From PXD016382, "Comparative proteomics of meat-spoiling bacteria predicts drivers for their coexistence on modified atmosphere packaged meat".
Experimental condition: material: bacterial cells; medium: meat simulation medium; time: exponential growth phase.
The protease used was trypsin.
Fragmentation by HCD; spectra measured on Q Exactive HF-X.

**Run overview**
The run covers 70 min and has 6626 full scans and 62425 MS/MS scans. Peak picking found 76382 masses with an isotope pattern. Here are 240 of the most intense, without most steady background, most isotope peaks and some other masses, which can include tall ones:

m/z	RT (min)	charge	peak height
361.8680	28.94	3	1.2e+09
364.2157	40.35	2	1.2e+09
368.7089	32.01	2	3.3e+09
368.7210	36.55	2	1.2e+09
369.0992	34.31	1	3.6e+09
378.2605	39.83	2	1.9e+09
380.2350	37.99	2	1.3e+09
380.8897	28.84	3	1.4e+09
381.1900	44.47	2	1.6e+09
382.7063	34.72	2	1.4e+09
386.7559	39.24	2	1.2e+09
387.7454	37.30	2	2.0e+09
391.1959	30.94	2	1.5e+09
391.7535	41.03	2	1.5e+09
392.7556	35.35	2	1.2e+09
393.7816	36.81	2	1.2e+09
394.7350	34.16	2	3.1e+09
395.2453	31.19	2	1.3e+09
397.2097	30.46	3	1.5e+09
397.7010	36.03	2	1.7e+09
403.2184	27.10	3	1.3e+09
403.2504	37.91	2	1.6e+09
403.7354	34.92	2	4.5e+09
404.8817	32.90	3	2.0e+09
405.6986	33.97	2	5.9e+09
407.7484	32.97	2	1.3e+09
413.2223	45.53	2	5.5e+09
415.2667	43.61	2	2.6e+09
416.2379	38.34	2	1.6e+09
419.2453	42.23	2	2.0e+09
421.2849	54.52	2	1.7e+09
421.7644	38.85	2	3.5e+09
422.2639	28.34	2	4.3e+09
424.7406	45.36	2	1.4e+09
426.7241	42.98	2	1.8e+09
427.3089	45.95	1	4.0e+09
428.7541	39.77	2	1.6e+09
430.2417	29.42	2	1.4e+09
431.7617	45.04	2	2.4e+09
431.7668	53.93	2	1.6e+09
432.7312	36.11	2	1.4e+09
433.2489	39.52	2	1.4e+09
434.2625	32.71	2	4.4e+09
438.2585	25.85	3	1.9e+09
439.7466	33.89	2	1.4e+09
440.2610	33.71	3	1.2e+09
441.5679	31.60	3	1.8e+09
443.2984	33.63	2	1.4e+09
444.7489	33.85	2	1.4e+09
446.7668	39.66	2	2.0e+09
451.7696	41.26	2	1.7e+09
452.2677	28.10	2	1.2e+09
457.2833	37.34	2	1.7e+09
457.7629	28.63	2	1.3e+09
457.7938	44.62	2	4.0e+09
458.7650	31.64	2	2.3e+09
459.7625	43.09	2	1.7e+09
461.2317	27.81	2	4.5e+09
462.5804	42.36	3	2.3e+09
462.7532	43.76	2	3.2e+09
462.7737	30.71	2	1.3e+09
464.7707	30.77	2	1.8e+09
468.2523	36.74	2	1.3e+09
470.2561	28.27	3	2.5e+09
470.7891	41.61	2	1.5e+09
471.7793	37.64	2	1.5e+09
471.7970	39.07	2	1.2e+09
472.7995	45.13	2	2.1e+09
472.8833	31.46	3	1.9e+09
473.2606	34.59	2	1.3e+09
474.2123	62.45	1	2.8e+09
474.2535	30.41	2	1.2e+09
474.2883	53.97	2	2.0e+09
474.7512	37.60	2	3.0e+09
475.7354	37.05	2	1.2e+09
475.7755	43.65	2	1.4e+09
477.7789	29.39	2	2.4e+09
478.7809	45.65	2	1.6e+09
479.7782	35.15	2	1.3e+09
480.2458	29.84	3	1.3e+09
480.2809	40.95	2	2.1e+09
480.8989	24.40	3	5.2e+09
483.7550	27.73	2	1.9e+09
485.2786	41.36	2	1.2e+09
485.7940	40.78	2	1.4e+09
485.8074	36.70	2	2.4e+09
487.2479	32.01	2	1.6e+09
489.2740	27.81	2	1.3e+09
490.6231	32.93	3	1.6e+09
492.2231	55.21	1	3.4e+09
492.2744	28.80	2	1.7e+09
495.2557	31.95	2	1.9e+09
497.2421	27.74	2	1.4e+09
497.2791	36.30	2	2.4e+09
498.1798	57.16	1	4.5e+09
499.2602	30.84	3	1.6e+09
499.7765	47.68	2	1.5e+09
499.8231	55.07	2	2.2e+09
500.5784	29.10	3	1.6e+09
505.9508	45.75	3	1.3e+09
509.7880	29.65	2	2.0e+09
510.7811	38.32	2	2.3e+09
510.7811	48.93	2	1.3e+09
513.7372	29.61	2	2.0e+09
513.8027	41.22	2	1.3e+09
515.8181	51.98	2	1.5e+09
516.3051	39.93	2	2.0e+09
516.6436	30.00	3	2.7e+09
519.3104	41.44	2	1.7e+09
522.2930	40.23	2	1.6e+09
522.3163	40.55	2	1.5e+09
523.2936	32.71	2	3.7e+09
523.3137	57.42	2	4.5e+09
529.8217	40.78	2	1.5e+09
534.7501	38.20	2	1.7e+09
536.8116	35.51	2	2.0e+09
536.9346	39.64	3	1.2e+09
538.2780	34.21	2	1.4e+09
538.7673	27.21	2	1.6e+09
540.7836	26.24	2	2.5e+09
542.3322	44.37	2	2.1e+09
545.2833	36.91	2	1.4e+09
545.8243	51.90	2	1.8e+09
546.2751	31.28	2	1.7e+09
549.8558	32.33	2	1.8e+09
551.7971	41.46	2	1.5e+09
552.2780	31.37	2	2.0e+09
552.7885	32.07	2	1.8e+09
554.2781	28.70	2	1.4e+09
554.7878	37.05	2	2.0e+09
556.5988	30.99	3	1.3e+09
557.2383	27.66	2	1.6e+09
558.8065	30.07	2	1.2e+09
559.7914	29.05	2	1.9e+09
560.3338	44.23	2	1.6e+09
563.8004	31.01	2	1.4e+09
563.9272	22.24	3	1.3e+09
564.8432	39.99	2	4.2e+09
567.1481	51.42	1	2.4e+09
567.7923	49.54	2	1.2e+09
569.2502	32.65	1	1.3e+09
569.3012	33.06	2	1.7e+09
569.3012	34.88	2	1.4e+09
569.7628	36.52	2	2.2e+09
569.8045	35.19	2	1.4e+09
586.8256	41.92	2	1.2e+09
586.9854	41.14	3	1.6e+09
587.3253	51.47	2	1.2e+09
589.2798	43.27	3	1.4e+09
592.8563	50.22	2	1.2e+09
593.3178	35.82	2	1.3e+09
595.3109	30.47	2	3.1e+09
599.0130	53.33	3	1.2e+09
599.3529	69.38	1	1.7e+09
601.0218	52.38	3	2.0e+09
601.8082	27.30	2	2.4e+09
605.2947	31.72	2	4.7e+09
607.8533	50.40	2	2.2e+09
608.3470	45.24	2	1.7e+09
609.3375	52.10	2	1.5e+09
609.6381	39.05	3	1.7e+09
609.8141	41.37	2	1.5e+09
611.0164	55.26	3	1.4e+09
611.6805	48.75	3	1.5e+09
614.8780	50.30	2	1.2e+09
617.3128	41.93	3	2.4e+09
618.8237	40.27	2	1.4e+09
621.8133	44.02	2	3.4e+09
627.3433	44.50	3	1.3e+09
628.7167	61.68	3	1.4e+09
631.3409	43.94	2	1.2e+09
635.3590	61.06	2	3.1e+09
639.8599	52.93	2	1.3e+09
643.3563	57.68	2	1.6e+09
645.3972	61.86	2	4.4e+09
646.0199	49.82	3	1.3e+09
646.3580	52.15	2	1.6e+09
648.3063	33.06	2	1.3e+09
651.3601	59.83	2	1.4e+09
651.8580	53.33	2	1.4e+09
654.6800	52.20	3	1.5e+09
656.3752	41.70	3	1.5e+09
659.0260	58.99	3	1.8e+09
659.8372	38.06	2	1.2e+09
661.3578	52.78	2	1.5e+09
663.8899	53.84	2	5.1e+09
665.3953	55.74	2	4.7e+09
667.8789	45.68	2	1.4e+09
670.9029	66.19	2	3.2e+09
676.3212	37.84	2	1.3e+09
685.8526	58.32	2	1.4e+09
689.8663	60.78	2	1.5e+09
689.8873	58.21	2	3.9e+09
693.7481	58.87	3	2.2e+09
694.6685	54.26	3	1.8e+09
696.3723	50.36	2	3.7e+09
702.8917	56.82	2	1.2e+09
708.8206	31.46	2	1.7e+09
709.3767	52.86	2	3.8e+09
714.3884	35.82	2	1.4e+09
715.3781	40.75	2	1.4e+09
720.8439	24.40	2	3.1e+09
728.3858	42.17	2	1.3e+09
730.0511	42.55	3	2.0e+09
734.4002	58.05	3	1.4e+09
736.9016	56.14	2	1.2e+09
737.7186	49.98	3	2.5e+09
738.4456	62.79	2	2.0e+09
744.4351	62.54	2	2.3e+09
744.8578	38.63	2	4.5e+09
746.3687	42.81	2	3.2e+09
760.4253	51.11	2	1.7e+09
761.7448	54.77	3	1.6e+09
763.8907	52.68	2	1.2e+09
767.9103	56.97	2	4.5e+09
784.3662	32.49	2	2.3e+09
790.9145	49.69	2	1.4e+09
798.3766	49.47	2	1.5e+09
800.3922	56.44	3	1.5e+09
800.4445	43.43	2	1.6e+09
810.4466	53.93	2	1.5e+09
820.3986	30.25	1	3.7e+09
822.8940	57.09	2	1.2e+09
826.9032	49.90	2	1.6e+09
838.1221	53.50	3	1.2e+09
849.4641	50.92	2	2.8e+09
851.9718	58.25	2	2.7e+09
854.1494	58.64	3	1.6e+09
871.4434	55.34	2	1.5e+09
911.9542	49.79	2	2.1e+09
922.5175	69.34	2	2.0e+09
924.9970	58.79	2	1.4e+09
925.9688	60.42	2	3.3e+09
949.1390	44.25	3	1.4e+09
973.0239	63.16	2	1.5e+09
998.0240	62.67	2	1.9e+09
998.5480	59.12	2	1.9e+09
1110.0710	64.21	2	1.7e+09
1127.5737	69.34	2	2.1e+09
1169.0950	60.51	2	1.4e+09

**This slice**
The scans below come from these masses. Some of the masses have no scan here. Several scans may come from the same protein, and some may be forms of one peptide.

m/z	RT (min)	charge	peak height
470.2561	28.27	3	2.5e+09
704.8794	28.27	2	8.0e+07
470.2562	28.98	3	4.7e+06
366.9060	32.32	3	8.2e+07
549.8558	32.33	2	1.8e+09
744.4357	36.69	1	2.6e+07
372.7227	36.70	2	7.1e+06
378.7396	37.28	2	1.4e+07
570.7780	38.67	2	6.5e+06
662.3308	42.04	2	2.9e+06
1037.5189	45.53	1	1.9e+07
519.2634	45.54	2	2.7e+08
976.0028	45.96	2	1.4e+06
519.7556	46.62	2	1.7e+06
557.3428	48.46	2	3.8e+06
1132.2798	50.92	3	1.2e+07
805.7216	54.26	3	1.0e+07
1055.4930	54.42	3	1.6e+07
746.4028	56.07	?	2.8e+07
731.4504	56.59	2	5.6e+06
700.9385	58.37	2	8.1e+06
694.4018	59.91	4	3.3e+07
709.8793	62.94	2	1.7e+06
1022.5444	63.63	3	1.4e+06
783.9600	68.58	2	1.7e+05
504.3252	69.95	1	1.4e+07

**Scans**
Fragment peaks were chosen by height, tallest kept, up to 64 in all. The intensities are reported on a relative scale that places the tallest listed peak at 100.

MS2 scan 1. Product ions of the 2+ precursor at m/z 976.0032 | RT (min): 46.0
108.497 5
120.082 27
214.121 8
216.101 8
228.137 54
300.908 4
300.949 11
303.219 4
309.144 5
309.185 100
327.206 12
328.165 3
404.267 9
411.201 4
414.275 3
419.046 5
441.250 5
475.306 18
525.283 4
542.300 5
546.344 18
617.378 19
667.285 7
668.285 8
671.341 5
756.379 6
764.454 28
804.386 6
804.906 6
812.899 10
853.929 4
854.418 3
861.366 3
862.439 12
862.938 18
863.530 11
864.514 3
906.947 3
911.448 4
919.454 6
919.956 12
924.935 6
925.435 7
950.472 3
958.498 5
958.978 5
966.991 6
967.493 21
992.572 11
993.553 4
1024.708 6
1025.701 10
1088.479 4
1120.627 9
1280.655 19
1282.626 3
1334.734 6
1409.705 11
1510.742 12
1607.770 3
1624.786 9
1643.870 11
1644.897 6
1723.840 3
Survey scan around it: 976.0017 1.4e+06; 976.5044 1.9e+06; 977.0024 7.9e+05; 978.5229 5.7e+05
Ions assigned:
m/z 303.219: y2
m/z 404.267: y3
m/z 475.306: y4
m/z 546.344: y5
m/z 617.378: y6
m/z 764.454: y7
m/z 863.530: y8
m/z 992.572: y9
m/z 1120.627: y10
m/z 1280.655: y11
m/z 1409.705: y12
m/z 1510.742: y13
m/z 1624.786: y14
m/z 812.899: y14²⁺
m/z 1723.840: y15
m/z 862.439: y15²⁺
m/z 919.454: y16²⁺
m/z 228.137: b2
m/z 327.206: b3
m/z 441.250: b4
m/z 542.300: b5
m/z 671.341: b6
m/z 1088.479: b9
m/z 1607.770: y14-NH3
m/z 804.386: y14-NH3²⁺
m/z 853.929: y15-NH3²⁺
m/z 525.283: b5-NH3
m/z 966.991: prec-H2O²⁺
m/z 967.493: prec-NH3²⁺
m/z 214.121: NV internal
m/z 216.101: NT internal
m/z 328.165: NVN internal
m/z 120.082: immonium F
m/z 862.938: y15²⁺ 13C
m/z 919.956: y16²⁺ 13C
Suggested sequence: INVNTEC[+57.0215]QEVFAAATRK, high
Source protein: Class II fructose-bisphosphate aldolase (RAK27_14945, A0AAW9KCY8)

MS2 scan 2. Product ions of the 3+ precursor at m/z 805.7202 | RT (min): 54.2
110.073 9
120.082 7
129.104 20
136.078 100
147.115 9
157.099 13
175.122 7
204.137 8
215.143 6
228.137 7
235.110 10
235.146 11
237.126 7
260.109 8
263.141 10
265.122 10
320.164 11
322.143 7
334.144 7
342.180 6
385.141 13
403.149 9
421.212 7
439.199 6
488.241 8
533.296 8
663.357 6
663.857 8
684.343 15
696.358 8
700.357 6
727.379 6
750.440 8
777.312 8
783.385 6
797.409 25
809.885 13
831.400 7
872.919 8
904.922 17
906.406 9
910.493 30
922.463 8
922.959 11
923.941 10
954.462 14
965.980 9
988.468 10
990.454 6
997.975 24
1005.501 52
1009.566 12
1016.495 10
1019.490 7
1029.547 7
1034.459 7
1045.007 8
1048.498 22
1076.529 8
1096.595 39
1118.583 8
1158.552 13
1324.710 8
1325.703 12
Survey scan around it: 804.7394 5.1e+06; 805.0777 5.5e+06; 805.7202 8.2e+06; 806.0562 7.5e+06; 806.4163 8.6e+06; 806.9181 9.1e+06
Ions assigned:
m/z 147.115: y1
m/z 1005.501: y8
m/z 1118.583: y9
m/z 700.357: y12²⁺
m/z 831.400: y14²⁺
m/z 904.922: y15²⁺
m/z 954.462: y16²⁺
m/z 997.975: y17²⁺
m/z 1048.498: y18²⁺
m/z 1158.552: y20²⁺
m/z 157.099: b2
m/z 320.164: b3
m/z 421.212: b4
m/z 988.468: y8-NH3
m/z 872.919: y15-CH4SO²⁺
m/z 922.463: y16-CH4SO²⁺
m/z 965.980: y17-CH4SO²⁺
m/z 1016.495: y18-CH4SO²⁺
m/z 129.104: a2
m/z 228.137: NL internal
m/z 237.126: YT-CO internal
m/z 265.122: YT internal
m/z 322.143: GYT internal
m/z 334.144: SVM[+15.9949] internal
m/z 110.073: immonium H
m/z 120.082: immonium F
m/z 136.078: immonium Y
m/z 922.959: y16-CH4SO²⁺ 13C
Suggested sequence: VGYTSVM[+15.9949]FDGSHLPFEENLEK, high
Source protein: Class II fructose-bisphosphate aldolase (RAK27_14945, A0AAW9KCY8)
Apparently also in the isolation window: EGTDISVITYGAMVR, charge 2, m/z 806.41; its peaks: y1 175.122, b4 403.149, y5 533.296, y6 696.358, y7 797.409, y8 910.493, y9 1009.566, y10 1096.595, y12 1324.710

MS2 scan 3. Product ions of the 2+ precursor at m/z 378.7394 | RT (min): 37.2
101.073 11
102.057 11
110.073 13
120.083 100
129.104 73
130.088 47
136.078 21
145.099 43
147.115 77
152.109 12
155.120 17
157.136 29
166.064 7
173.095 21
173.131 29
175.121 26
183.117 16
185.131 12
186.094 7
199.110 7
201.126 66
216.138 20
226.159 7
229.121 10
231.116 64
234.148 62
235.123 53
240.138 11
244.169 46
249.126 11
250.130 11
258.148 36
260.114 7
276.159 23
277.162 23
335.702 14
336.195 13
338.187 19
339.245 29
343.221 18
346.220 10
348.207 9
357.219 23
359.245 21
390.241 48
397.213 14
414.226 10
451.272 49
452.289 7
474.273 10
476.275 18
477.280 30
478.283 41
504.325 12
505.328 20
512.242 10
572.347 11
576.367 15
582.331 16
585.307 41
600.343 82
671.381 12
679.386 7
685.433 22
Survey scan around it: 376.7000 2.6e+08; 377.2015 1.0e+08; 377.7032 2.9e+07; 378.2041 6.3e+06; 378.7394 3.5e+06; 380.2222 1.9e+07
Ions assigned:
m/z 147.115: y1
m/z 234.148: y2
m/z 390.241: y4
m/z 572.347: y6
m/z 685.433: y7
m/z 343.221: y7²⁺
m/z 185.131: b2
m/z 129.104: y1-H2O
m/z 130.088: y1-NH3
m/z 216.138: y2-H2O
m/z 157.136: a2
m/z 226.159: a3
m/z 240.138: S[-18.0106]LG internal
m/z 357.219: LGVS internal
Suggested sequence: AIS[-18.0106]LGVSK, fairly high
Source protein: Class II fructose-bisphosphate aldolase (RAK27_14945, A0AAW9KCY8)

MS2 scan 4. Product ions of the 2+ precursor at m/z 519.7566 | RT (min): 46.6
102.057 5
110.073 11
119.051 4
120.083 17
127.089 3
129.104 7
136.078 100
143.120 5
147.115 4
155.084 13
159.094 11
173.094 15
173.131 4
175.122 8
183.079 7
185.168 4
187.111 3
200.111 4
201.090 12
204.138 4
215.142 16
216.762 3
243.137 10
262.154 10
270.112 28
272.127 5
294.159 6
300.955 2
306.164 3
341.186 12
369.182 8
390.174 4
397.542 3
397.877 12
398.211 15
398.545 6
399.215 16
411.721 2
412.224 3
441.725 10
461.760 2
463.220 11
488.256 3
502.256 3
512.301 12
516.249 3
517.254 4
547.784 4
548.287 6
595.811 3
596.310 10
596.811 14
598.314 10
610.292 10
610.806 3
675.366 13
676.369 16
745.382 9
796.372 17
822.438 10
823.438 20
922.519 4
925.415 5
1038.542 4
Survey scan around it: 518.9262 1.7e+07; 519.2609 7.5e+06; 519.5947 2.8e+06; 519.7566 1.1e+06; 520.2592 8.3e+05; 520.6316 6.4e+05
Ions assigned:
m/z 147.115: y1
m/z 204.138: y2
m/z 463.220: y5
m/z 610.292: y6
m/z 796.372: y7
m/z 925.415: y8
m/z 243.137: b2
m/z 129.104: y1-H2O
m/z 187.111: y2-NH3
m/z 390.174: y7-NH3²⁺
m/z 215.142: a2
m/z 102.057: immonium E
m/z 120.083: immonium F
m/z 159.094: immonium W
Suggested sequence: IEWFGSN[+0.9840]GK, fairly high
Source protein: Class II fructose-bisphosphate aldolase (RAK27_14945, A0AAW9KCY8)

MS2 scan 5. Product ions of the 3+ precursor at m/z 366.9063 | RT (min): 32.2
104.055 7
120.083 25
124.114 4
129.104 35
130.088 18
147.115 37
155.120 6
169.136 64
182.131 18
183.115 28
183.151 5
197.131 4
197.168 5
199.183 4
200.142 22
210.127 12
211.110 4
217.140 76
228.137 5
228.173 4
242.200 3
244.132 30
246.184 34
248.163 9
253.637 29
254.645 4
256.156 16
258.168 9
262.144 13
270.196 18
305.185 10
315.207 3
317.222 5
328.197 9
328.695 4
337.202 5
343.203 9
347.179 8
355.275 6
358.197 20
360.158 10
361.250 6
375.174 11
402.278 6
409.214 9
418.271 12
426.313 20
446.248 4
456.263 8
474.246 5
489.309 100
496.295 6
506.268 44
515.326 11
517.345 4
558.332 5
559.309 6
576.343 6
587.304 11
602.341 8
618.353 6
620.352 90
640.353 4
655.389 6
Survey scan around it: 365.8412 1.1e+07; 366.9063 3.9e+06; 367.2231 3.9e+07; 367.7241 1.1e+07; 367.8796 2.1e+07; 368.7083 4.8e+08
Ions assigned:
m/z 147.115: y1
m/z 246.184: y2
m/z 317.222: y3
m/z 418.271: y4
m/z 576.343: y6
m/z 337.202: y7²⁺
m/z 355.275: b3
m/z 426.313: b4
m/z 129.104: y1-H2O
m/z 130.088: y1-NH3
m/z 228.173: y2-H2O
m/z 558.332: y6-H2O
m/z 655.389: y7-H2O
m/z 328.197: y7-H2O²⁺
m/z 169.136: b3-H2O²⁺
Suggested sequence: KLLAPGTTAVK, high
Source protein: Class II fructose-bisphosphate aldolase (RAK27_14945, A0AAW9KCY8)
Apparently also in the isolation window: LREGMPIGTK, charge 3, m/z 367.88; its peaks: y2 248.163, b2 270.196, y3 305.185, b4 456.263, y5 515.326, b5 587.304

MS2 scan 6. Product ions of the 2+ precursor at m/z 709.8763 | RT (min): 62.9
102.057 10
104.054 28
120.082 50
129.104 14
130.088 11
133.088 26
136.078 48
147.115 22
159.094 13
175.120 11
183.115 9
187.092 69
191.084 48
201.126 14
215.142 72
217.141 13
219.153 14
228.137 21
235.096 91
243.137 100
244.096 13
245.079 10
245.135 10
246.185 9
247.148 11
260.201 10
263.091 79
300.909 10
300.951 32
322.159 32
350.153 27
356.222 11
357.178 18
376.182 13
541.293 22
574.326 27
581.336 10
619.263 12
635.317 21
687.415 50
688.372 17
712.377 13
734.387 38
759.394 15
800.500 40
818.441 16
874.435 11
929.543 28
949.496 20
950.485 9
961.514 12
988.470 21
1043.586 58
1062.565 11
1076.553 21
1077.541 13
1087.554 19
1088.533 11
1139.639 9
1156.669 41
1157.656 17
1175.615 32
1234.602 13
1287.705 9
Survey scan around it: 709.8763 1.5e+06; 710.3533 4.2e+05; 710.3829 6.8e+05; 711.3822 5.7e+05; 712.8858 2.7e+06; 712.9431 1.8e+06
Ions assigned:
m/z 147.115: y1
m/z 260.201: y2
m/z 574.326: y5
m/z 687.415: y6
m/z 800.500: y7
m/z 929.543: y8
m/z 1043.586: y9
m/z 1156.669: y10
m/z 1287.705: y11
m/z 263.091: b2
m/z 376.182: b3
m/z 619.263: b5
m/z 1088.533: b9
m/z 129.104: y1-H2O
m/z 130.088: y1-NH3
m/z 1139.639: y10-NH3
m/z 245.079: b2-H2O
m/z 235.096: a2
m/z 356.222: EIL internal
m/z 357.178: LNE internal
m/z 102.057: immonium E
m/z 104.054: immonium M
Suggested sequence: MMLNEILNEALK, fairly high
Source protein: Putative pyruvate, phosphate dikinase regulatory protein (RAK27_04900, A0AAW9K2M5)
Apparently also in the isolation window: IEVDNIVMEEVK, charge 2, m/z 709.38; its peaks: b2 243.137, y2 246.185, y5 635.317, y6 734.387, y8 961.514, y10 1175.615

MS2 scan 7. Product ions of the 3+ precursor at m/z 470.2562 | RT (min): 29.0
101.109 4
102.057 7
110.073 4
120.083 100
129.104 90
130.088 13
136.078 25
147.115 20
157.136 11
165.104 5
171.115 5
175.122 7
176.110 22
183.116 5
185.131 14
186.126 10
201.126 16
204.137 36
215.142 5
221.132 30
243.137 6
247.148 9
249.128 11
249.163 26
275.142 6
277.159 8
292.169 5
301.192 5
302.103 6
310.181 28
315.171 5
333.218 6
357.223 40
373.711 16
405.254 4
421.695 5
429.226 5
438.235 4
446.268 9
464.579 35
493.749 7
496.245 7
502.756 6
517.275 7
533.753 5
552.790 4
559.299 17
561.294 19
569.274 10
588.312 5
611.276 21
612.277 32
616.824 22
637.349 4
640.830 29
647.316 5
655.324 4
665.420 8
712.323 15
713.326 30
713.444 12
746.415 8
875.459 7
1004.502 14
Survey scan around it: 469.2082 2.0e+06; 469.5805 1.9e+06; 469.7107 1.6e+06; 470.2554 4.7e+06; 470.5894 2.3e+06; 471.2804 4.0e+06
Ions assigned:
m/z 147.115: y1
m/z 204.137: y2
m/z 446.268: y4
m/z 561.294: y5
m/z 746.415: y7
m/z 373.711: y7²⁺
m/z 875.459: y8
m/z 438.235: y8²⁺
m/z 1004.502: y9
m/z 502.756: y9²⁺
m/z 559.299: y10²⁺
m/z 640.830: y11²⁺
m/z 292.169: b2
m/z 405.254: b3
m/z 129.104: y1-H2O
m/z 130.088: y1-NH3
m/z 186.126: y2-H2O
m/z 315.171: y3-H2O
m/z 429.226: y8-H2O²⁺
m/z 493.749: y9-H2O²⁺
m/z 275.142: b2-NH3
m/z 517.275: b4-NH3
m/z 101.109: a1
m/z 464.579: prec-NH3³⁺
m/z 102.057: immonium E
m/z 136.078: immonium Y
Suggested sequence: KYIEEGKDLEGK, high
Source protein: Class II fructose-bisphosphate aldolase (RAK27_14945, A0AAW9KCY8)

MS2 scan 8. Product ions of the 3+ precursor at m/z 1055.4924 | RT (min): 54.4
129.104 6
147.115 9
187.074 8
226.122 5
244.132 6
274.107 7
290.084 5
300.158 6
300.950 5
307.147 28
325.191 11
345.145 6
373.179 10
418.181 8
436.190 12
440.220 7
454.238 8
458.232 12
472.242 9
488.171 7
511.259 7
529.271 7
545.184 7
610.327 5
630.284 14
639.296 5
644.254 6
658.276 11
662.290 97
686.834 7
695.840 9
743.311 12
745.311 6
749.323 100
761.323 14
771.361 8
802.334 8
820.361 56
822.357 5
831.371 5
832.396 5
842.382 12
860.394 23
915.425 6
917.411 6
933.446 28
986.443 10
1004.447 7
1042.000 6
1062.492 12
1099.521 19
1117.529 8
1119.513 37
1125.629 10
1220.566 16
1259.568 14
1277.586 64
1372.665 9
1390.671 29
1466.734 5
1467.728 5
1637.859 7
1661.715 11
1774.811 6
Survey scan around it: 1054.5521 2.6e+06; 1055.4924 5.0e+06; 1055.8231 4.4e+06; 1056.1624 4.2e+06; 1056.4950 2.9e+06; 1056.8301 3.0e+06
Ions assigned:
m/z 147.115: y1
m/z 307.147: y2
m/z 436.190: y3
m/z 662.290: y5
m/z 749.323: y6
m/z 820.361: y7
m/z 933.446: y8
m/z 1062.492: y9
m/z 1119.513: y10
m/z 1220.566: y11
m/z 1277.586: y12
m/z 639.296: y12²⁺
m/z 1390.671: y13
m/z 695.840: y13²⁺
m/z 244.132: b3
m/z 472.242: b5
m/z 761.323: b7
m/z 860.394: b8
m/z 917.411: b9
m/z 1004.447: b10
m/z 1117.529: b11
m/z 1661.715: b17
m/z 1774.811: b18
m/z 418.181: y3-H2O
m/z 1259.568: y12-H2O
m/z 630.284: y12-H2O²⁺
m/z 1372.665: y13-H2O
m/z 686.834: y13-H2O²⁺
m/z 226.122: b3-H2O
m/z 325.191: b4-H2O
m/z 454.238: b5-H2O
m/z 743.311: b7-H2O
m/z 842.382: b8-H2O
m/z 986.443: b10-H2O
m/z 1099.521: b11-H2O
m/z 129.104: a2
m/z 832.396: a8
m/z 187.074: GE internal
m/z 290.084: EC[+57.0215] internal
m/z 300.158: GEL internal
m/z 345.145: GTGE internal
Suggested sequence: GVSVEC[+57.0215]EVGSIGGEEDGIIGTGELASPEEC[+57.0215]K, high
Source protein: Class II fructose-bisphosphate aldolase (RAK27_14945, A0AAW9KCY8)
Apparently also in the isolation window: SGEVVGLSNQDANILTTNFK, charge 2, m/z 1054.05; its peaks: b3 274.107, b4 373.179, b6 529.271, y5 610.327

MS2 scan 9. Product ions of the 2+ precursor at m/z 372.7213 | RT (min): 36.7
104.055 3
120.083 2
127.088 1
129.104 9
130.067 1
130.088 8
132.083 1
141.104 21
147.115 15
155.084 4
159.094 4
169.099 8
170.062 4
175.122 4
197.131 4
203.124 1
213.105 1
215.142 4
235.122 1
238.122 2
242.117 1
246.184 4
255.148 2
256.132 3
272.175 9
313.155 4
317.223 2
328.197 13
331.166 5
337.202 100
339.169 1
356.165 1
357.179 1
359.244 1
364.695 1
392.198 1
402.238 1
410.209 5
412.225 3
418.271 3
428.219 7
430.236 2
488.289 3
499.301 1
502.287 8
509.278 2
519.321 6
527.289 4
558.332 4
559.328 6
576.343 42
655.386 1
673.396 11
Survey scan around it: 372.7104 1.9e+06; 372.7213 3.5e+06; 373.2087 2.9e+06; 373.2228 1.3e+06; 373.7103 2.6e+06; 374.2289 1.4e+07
Compared with scan 5, the neutral mass is about 354.27 Da lighter. Shared peaks include that scan's y1, y2, y3, y4, y6 and y7²⁺.
Ions assigned:
m/z 147.115: y1
m/z 246.184: y2
m/z 317.223: y3
m/z 418.271: y4
m/z 519.321: y5
m/z 576.343: y6
m/z 673.396: y7
m/z 337.202: y7²⁺
m/z 169.099: b2
m/z 428.219: b5
m/z 129.104: y1-H2O
m/z 130.088: y1-NH3
m/z 558.332: y6-H2O
m/z 655.386: y7-H2O
m/z 328.197: y7-H2O²⁺
m/z 410.209: b5-H2O
m/z 141.104: a2
m/z 127.088: PG-CO internal
m/z 155.084: PG internal
m/z 238.122: PGT-H2O internal
m/z 256.132: PGT internal
m/z 331.166: GTTA internal
m/z 357.179: PGTT internal
m/z 527.289: PGTTAV internal
Suggested sequence: APGTTAVK, high
Source protein: Class II fructose-bisphosphate aldolase (RAK27_14945, A0AAW9KCY8)

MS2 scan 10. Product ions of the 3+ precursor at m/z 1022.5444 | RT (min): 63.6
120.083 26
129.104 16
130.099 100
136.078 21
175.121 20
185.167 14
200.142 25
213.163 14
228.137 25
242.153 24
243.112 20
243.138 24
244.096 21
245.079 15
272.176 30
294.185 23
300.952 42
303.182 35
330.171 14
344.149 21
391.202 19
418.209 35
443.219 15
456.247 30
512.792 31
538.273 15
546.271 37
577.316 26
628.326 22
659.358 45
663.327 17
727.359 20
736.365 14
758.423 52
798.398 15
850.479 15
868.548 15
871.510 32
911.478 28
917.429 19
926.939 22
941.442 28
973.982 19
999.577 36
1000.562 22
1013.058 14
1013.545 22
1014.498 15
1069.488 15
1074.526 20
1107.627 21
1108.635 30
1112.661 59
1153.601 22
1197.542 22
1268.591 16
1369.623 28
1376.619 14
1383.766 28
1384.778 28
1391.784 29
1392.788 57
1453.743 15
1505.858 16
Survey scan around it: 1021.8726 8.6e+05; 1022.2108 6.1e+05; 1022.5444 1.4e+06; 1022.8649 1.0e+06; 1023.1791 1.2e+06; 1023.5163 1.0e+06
Ions assigned: no ion series assigned
Suggested sequence: none found

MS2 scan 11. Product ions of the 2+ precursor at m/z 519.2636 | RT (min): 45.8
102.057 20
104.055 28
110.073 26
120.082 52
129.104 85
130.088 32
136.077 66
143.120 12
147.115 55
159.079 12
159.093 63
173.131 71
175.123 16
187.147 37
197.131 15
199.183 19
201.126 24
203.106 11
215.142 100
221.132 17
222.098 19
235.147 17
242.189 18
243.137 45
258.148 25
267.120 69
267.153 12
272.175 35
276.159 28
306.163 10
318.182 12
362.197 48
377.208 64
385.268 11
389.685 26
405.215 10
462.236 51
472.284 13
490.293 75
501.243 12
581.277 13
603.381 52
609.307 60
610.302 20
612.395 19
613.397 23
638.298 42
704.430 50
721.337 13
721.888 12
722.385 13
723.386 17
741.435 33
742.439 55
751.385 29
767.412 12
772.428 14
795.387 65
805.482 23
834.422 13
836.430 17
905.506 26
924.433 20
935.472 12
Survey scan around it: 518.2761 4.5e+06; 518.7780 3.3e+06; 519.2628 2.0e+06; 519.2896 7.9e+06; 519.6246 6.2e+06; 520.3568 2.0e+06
Relative to scan 4, the neutral mass is about 0.99 Da lighter. The peaks in common include scan 4's b2 and y1. Moved by the same mass: scan 4's y5 to 462.236, y6 to 609.307, y7 to 795.387, y8 to 924.433.
Ions assigned:
m/z 147.115: y1
m/z 318.182: y3
m/z 405.215: y4
m/z 462.236: y5
m/z 609.307: y6
m/z 795.387: y7
m/z 924.433: y8
m/z 243.137: b2
m/z 129.104: y1-H2O
m/z 130.088: y1-NH3
m/z 389.685: y7-NH3²⁺
m/z 215.142: a2
m/z 102.057: immonium E
m/z 120.082: immonium F
m/z 159.093: immonium W
Suggested sequence: IEWFGSNGK, high
Source protein: Class II fructose-bisphosphate aldolase (RAK27_14945, A0AAW9KCY8)

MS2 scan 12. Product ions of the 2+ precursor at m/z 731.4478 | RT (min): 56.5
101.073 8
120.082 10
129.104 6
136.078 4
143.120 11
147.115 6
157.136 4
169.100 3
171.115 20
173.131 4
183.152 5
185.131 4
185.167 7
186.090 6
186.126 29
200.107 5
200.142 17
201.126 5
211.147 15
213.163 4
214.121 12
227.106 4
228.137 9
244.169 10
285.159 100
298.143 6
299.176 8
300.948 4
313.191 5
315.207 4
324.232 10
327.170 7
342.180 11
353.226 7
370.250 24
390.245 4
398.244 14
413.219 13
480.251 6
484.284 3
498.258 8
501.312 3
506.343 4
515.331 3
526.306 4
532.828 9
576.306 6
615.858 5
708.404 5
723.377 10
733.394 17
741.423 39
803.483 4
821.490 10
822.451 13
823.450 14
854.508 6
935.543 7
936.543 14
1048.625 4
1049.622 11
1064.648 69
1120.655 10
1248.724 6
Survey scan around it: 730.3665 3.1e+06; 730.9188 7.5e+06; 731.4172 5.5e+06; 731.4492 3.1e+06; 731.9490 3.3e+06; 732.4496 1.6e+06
Ions assigned:
m/z 147.115: y1
m/z 244.169: y2
m/z 515.331: y5
m/z 741.423: y7
m/z 854.508: y8
m/z 1064.648: y10
m/z 532.828: y10²⁺
m/z 171.115: b2
m/z 285.159: b3
m/z 398.244: b4
m/z 129.104: y1-H2O
m/z 143.120: a2
m/z 370.250: a4
m/z 298.143: PEA internal
m/z 299.176: ANL internal
m/z 324.232: LPL internal
m/z 498.258: PEASL internal
Suggested sequence: VANLPLIPEASLPK, high
Source protein: Putative pyruvate, phosphate dikinase regulatory protein (RAK27_04900, A0AAW9K2M5)
Apparently also in the isolation window: NVQALIVFGETAAK, charge 2, m/z 730.92; its peaks: b2 214.121, b3 342.180, b4 413.219, b5 526.306, y6 576.306, y7 723.377, y8 822.451

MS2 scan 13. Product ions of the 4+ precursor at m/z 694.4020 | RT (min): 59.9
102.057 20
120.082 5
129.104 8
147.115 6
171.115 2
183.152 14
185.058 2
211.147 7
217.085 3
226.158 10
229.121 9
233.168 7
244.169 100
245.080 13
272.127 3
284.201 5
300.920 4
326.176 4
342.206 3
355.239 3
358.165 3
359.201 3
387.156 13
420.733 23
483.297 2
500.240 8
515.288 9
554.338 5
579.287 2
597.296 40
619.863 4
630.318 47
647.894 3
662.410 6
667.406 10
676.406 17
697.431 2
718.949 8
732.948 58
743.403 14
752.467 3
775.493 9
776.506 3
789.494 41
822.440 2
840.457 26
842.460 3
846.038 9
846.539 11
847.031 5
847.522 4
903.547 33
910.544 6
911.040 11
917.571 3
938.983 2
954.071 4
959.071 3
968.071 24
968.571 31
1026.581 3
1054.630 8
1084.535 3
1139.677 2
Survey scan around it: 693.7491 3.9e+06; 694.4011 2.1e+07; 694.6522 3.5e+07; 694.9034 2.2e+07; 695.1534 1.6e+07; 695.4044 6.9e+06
Ions assigned: no ion series assigned
Suggested sequence: unassigned

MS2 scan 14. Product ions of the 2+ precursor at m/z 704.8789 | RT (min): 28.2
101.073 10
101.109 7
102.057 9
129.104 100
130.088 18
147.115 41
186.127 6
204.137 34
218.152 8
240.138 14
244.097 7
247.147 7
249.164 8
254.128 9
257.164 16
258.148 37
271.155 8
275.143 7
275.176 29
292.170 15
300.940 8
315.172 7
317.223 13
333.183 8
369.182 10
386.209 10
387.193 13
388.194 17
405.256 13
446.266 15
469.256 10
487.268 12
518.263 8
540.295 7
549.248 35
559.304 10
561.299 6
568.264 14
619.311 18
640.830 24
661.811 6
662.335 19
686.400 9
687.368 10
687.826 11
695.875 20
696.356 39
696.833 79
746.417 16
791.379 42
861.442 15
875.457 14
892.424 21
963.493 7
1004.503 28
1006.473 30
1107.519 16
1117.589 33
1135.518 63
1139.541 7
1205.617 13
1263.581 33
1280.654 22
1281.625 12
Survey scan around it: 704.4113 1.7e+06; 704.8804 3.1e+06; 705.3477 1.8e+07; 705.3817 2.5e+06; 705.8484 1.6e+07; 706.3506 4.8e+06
Same neutral mass as scan 7, in a different charge state. The peaks in common include scan 7's y2, y4, y5, y7, y8, y9, y10²⁺ and y11²⁺.
Ions assigned:
m/z 147.115: y1
m/z 204.137: y2
m/z 333.183: y3
m/z 446.266: y4
m/z 561.299: y5
m/z 746.417: y7
m/z 875.457: y8
m/z 1004.503: y9
m/z 1117.589: y10
m/z 559.304: y10²⁺
m/z 1280.654: y11
m/z 640.830: y11²⁺
m/z 292.170: b2
m/z 405.256: b3
m/z 963.493: b8
m/z 1205.617: b10
m/z 129.104: y1-H2O
m/z 130.088: y1-NH3
m/z 186.127: y2-H2O
m/z 315.172: y3-H2O
m/z 275.143: b2-NH3
m/z 101.109: a1
m/z 695.875: prec-H2O²⁺
m/z 102.057: immonium E
Suggested sequence: KYIEEGKDLEGK, high
Source protein: Class II fructose-bisphosphate aldolase (RAK27_14945, A0AAW9KCY8)
Apparently also in the isolation window: NRYDLETNEQK, charge 2, m/z 705.35; its peaks: b2 271.155, y2 275.176, y4 518.263, b4 549.248, y5 619.311, b5 662.335, b6 791.379, y7 861.442, b7 892.424, b8 1006.473, b9 1135.518, y9 1139.541, b10 1263.581

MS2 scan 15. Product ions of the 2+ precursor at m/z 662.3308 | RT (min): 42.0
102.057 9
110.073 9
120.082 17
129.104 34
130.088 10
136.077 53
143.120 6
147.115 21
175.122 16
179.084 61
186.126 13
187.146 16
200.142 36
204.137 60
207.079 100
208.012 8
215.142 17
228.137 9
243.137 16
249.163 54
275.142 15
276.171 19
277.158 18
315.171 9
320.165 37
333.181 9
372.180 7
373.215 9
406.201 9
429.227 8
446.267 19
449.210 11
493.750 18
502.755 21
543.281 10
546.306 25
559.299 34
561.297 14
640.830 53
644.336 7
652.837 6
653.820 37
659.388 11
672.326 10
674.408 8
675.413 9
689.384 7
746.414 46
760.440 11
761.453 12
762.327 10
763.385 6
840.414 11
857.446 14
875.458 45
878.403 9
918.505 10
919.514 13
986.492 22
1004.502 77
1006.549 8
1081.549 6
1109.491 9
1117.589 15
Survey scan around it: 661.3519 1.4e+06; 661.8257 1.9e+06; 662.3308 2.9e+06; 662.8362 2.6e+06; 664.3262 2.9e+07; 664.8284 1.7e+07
Against scan 14, the neutral mass is about 85.10 Da lighter. Shared peaks include that scan's y3, y4, y5, y7, y8, y9, y10 and y10²⁺. Moved by the same mass: that scan's b2 to 207.079 (b1 here), b3 to 320.165 (b2 here), b8 to 878.403 (b7 here).
Ions assigned:
m/z 147.115: y1
m/z 204.137: y2
m/z 333.181: y3
m/z 446.267: y4
m/z 561.297: y5
m/z 746.414: y7
m/z 875.458: y8
m/z 1004.502: y9
m/z 502.755: y9²⁺
m/z 1117.589: y10
m/z 559.299: y10²⁺
m/z 207.079: b1
m/z 320.165: b2
m/z 449.210: b3
m/z 878.403: b7
m/z 129.104: y1-H2O
m/z 130.088: y1-NH3
m/z 186.126: y2-H2O
m/z 315.171: y3-H2O
m/z 543.281: y5-H2O
m/z 857.446: y8-H2O
m/z 429.227: y8-H2O²⁺
m/z 986.492: y9-H2O
m/z 493.750: y9-H2O²⁺
m/z 179.084: a1
m/z 653.820: prec-NH3²⁺
m/z 215.142: IE-CO internal
m/z 243.137: IE internal
m/z 372.180: IEE internal
m/z 102.057: immonium E
m/z 136.077: immonium Y
Suggested sequence: [+43.0058]-YIEEGKDLEGK, fairly high
Source protein: Class II fructose-bisphosphate aldolase (RAK27_14945, A0AAW9KCY8)

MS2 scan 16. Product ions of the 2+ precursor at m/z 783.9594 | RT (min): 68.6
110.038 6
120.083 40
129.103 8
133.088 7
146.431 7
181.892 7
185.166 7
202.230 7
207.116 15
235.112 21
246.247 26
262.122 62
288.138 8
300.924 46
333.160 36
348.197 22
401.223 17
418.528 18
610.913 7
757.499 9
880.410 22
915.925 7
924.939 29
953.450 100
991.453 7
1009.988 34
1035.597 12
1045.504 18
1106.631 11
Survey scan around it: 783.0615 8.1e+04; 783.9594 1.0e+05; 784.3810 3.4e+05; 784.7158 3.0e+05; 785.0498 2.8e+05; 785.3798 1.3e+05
Ions assigned:
m/z 757.499: y7
m/z 1035.597: y9
m/z 1106.631: y10
m/z 235.112: b2
m/z 348.197: b3
m/z 207.116: a2
m/z 120.083: immonium F
Suggested sequence: SFLLADYVILGISR, fairly high
Source protein: Putative pyruvate, phosphate dikinase regulatory protein (RAK27_04900, A0AAW9K2M5)

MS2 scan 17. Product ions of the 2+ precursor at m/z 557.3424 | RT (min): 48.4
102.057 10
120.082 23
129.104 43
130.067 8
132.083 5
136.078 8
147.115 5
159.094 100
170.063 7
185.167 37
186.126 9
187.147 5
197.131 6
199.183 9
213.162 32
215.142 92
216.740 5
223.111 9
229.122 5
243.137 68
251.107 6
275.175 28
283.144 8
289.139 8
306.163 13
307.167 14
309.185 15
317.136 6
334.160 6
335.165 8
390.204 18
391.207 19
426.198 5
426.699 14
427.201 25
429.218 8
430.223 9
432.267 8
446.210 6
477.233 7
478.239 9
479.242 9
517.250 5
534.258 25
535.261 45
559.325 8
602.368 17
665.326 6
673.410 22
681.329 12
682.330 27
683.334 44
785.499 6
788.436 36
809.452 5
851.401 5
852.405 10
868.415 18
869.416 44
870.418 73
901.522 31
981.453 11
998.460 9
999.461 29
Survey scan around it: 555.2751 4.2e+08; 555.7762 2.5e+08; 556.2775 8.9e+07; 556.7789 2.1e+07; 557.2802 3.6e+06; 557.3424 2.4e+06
Ions assigned:
m/z 602.368: y6
m/z 673.410: y7
m/z 788.436: y8
m/z 901.522: y9
m/z 213.162: b2
m/z 185.167: a2
Suggested sequence: VLIDAGIVSAR, fairly high
Source protein: Metalloregulator ArsR/SmtB family transcription factor (RAK27_17555, A0AAW9K791)

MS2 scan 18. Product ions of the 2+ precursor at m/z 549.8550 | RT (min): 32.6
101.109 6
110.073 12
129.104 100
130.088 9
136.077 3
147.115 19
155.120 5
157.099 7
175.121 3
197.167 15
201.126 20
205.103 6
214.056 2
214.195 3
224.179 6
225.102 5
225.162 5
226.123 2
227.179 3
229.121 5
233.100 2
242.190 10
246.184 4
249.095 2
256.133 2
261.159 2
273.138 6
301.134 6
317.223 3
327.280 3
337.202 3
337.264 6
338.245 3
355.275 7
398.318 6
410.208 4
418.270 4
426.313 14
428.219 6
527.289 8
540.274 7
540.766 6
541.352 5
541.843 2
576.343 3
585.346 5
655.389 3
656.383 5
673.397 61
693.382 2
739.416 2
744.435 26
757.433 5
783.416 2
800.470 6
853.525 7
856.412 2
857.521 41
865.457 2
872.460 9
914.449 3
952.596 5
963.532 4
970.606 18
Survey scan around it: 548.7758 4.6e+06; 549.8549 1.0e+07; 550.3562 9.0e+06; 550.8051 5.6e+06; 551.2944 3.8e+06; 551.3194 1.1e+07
The same neutral mass as scan 5, at another charge and at about the same time. Shared peaks include scan 5's b3, b4, y1, y2, y3, y4, y6 and y7²⁺.
Ions assigned:
m/z 147.115: y1
m/z 246.184: y2
m/z 317.223: y3
m/z 418.270: y4
m/z 576.343: y6
m/z 673.397: y7
m/z 337.202: y7²⁺
m/z 744.435: y8
m/z 857.521: y9
m/z 970.606: y10
m/z 242.190: b2
m/z 355.275: b3
m/z 426.313: b4
m/z 853.525: b9
m/z 952.596: b10
m/z 129.104: y1-H2O
m/z 130.088: y1-NH3
m/z 655.389: y7-H2O
m/z 224.179: b2-H2O
m/z 225.162: b2-NH3
m/z 337.264: b3-H2O
m/z 338.245: b3-NH3
m/z 101.109: a1
m/z 214.195: a2
m/z 327.280: a3
m/z 398.318: a4
m/z 226.123: APG internal
m/z 227.179: LL internal
m/z 256.133: PGT internal
m/z 428.219: PGTTA internal
m/z 527.289: PGTTAV internal
Suggested sequence: KLLAPGTTAVK, high
Source protein: Class II fructose-bisphosphate aldolase (RAK27_14945, A0AAW9KCY8)
Apparently also in the isolation window: DLDTATSHLK, charge 2, m/z 550.79; its peaks: b2 229.121, y5 585.346, y6 656.383, y7 757.433, y8 872.460

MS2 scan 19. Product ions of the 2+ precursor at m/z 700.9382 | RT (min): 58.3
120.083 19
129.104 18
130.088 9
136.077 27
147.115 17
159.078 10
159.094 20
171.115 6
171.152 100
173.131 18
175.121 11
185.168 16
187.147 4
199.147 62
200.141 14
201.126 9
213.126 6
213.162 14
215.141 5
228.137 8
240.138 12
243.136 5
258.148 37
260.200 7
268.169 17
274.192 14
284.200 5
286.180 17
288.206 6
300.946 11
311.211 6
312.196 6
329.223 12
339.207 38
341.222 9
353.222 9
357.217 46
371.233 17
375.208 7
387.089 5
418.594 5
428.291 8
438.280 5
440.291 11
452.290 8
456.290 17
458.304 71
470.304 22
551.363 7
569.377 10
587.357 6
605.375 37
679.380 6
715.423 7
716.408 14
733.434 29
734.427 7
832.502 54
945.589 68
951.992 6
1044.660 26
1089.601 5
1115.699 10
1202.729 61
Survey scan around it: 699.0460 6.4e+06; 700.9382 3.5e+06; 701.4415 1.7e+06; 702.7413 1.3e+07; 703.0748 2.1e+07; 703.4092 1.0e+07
Ions assigned:
m/z 147.115: y1
m/z 260.200: y2
m/z 458.304: y4
m/z 605.375: y5
m/z 733.434: y6
m/z 832.502: y7
m/z 945.589: y8
m/z 1044.660: y9
m/z 1115.699: y10
m/z 1202.729: y11
m/z 199.147: b2
m/z 286.180: b3
m/z 357.217: b4
m/z 456.290: b5
m/z 569.377: b6
m/z 129.104: y1-H2O
m/z 130.088: y1-NH3
m/z 440.291: y4-H2O
m/z 715.423: y6-H2O
m/z 716.408: y6-NH3
m/z 268.169: b3-H2O
m/z 339.207: b4-H2O
m/z 438.280: b5-H2O
m/z 551.363: b6-H2O
m/z 171.152: a2
m/z 329.223: a4
m/z 428.291: a5
m/z 159.078: SA internal
m/z 171.115: AV internal
m/z 185.168: VL-CO internal
m/z 187.147: TL-CO internal
m/z 200.141: VQ-CO internal
m/z 213.162: VL internal
m/z 215.141: TL internal
m/z 228.137: VQ internal
m/z 240.138: VSA-H2O internal
m/z 258.148: VSA internal
m/z 284.200: AVL internal
m/z 312.196: PTL internal
m/z 341.222: LVQ internal
m/z 371.233: SAVL internal
m/z 375.208: VQF internal
m/z 120.083: immonium F
Suggested sequence: VVSAVLVQFPTLK, high
Source protein: Putative pyruvate, phosphate dikinase regulatory protein (RAK27_04900, A0AAW9K2M5)

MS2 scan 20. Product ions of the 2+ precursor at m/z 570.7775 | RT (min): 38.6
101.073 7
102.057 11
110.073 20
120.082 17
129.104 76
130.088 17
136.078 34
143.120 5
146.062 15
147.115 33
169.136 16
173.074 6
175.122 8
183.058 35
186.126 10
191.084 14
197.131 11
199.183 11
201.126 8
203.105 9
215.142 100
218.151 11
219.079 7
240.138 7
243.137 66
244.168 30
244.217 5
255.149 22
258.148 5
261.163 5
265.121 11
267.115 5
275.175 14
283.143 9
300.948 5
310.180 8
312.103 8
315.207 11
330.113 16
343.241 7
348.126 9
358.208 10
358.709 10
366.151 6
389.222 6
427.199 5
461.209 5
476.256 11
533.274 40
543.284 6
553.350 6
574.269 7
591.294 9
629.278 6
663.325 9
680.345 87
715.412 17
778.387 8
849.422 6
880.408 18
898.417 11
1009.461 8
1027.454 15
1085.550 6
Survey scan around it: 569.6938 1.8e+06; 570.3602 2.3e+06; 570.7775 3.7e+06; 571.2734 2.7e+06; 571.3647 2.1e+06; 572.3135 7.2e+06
Relative to scan 11, this peptide measures about 103.03 Da heavier. Shared peaks include that scan's b2. Moved by the same mass: that scan's y7 to 898.417 (y8 here), y8 to 1027.454 (y9 here).
Ions assigned:
m/z 218.151: y2
m/z 275.175: y3
m/z 389.222: y4
m/z 476.256: y5
m/z 533.274: y6
m/z 680.345: y7
m/z 898.417: y8
m/z 1027.454: y9
m/z 243.137: b2
m/z 461.209: b3
m/z 201.126: y2-NH3
m/z 258.148: y3-NH3
m/z 663.325: y7-NH3
m/z 880.408: y8-H2O
m/z 215.142: a2
m/z 102.057: immonium E
m/z 120.082: immonium F
Suggested sequence: IEW[+31.9898]FGSNGKA, fairly high
Source protein: Class II fructose-bisphosphate aldolase (RAK27_14945, A0AAW9KCY8)

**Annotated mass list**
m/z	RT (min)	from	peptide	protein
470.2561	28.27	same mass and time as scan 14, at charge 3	KYIEEGKDLEGK	Class II fructose-bisphosphate aldolase (A0AAW9KCY8)
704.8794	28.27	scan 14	KYIEEGKDLEGK	Class II fructose-bisphosphate aldolase (A0AAW9KCY8)
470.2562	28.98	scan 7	KYIEEGKDLEGK	Class II fructose-bisphosphate aldolase (A0AAW9KCY8)
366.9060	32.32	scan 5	KLLAPGTTAVK	Class II fructose-bisphosphate aldolase (A0AAW9KCY8)
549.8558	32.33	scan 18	KLLAPGTTAVK	Class II fructose-bisphosphate aldolase (A0AAW9KCY8)
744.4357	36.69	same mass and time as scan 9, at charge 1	APGTTAVK	Class II fructose-bisphosphate aldolase (A0AAW9KCY8)
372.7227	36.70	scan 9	APGTTAVK	Class II fructose-bisphosphate aldolase (A0AAW9KCY8)
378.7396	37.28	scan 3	AIS[-18.0106]LGVSK	Class II fructose-bisphosphate aldolase (A0AAW9KCY8)
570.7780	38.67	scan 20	IEW[+31.9898]FGSNGKA	Class II fructose-bisphosphate aldolase (A0AAW9KCY8)
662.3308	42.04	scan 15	[+43.0058]-YIEEGKDLEGK	Class II fructose-bisphosphate aldolase (A0AAW9KCY8)
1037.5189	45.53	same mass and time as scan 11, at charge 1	IEWFGSNGK	Class II fructose-bisphosphate aldolase (A0AAW9KCY8)
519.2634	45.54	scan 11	IEWFGSNGK	Class II fructose-bisphosphate aldolase (A0AAW9KCY8)
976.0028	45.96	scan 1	INVNTEC[+57.0215]QEVFAAATRK	Class II fructose-bisphosphate aldolase (A0AAW9KCY8)
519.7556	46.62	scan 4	IEWFGSN[+0.9840]GK	Class II fructose-bisphosphate aldolase (A0AAW9KCY8)
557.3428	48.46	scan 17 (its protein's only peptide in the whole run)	VLIDAGIVSAR	Metalloregulator ArsR/SmtB family transcription factor (A0AAW9K791) (rests on one peptide)
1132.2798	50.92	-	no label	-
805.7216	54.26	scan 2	VGYTSVM[+15.9949]FDGSHLPFEENLEK	Class II fructose-bisphosphate aldolase (A0AAW9KCY8)
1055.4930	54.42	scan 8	GVSVEC[+57.0215]EVGSIGGEEDGIIGTGELASPEEC[+57.0215]K	Class II fructose-bisphosphate aldolase (A0AAW9KCY8)
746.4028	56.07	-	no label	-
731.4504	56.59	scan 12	VANLPLIPEASLPK	Putative pyruvate, phosphate dikinase regulatory protein (A0AAW9K2M5)
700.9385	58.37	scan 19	VVSAVLVQFPTLK	Putative pyruvate, phosphate dikinase regulatory protein (A0AAW9K2M5)
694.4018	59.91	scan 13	no label	-
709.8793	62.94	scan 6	MMLNEILNEALK	Putative pyruvate, phosphate dikinase regulatory protein (A0AAW9K2M5)
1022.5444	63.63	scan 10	no label	-
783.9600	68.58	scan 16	SFLLADYVILGISR	Putative pyruvate, phosphate dikinase regulatory protein (A0AAW9K2M5)
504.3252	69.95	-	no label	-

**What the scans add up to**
- Scans 1, 2, 3, 4, 5, 7, 8, 9, 11, 14, 15, 18 and 20: 10 peptides of Class II fructose-bisphosphate aldolase (RAK27_14945, A0AAW9KCY8). These scans cover residues 98-118, 130-160, 221-256, 262-272 and 279-288 of its 288 residues.
- Scans 6, 12, 16 and 19: 4 peptides of Putative pyruvate, phosphate dikinase regulatory protein (RAK27_04900, A0AAW9K2M5). These scans cover residues 21-33, 47-58, 141-154 and 171-184 of its 266 residues.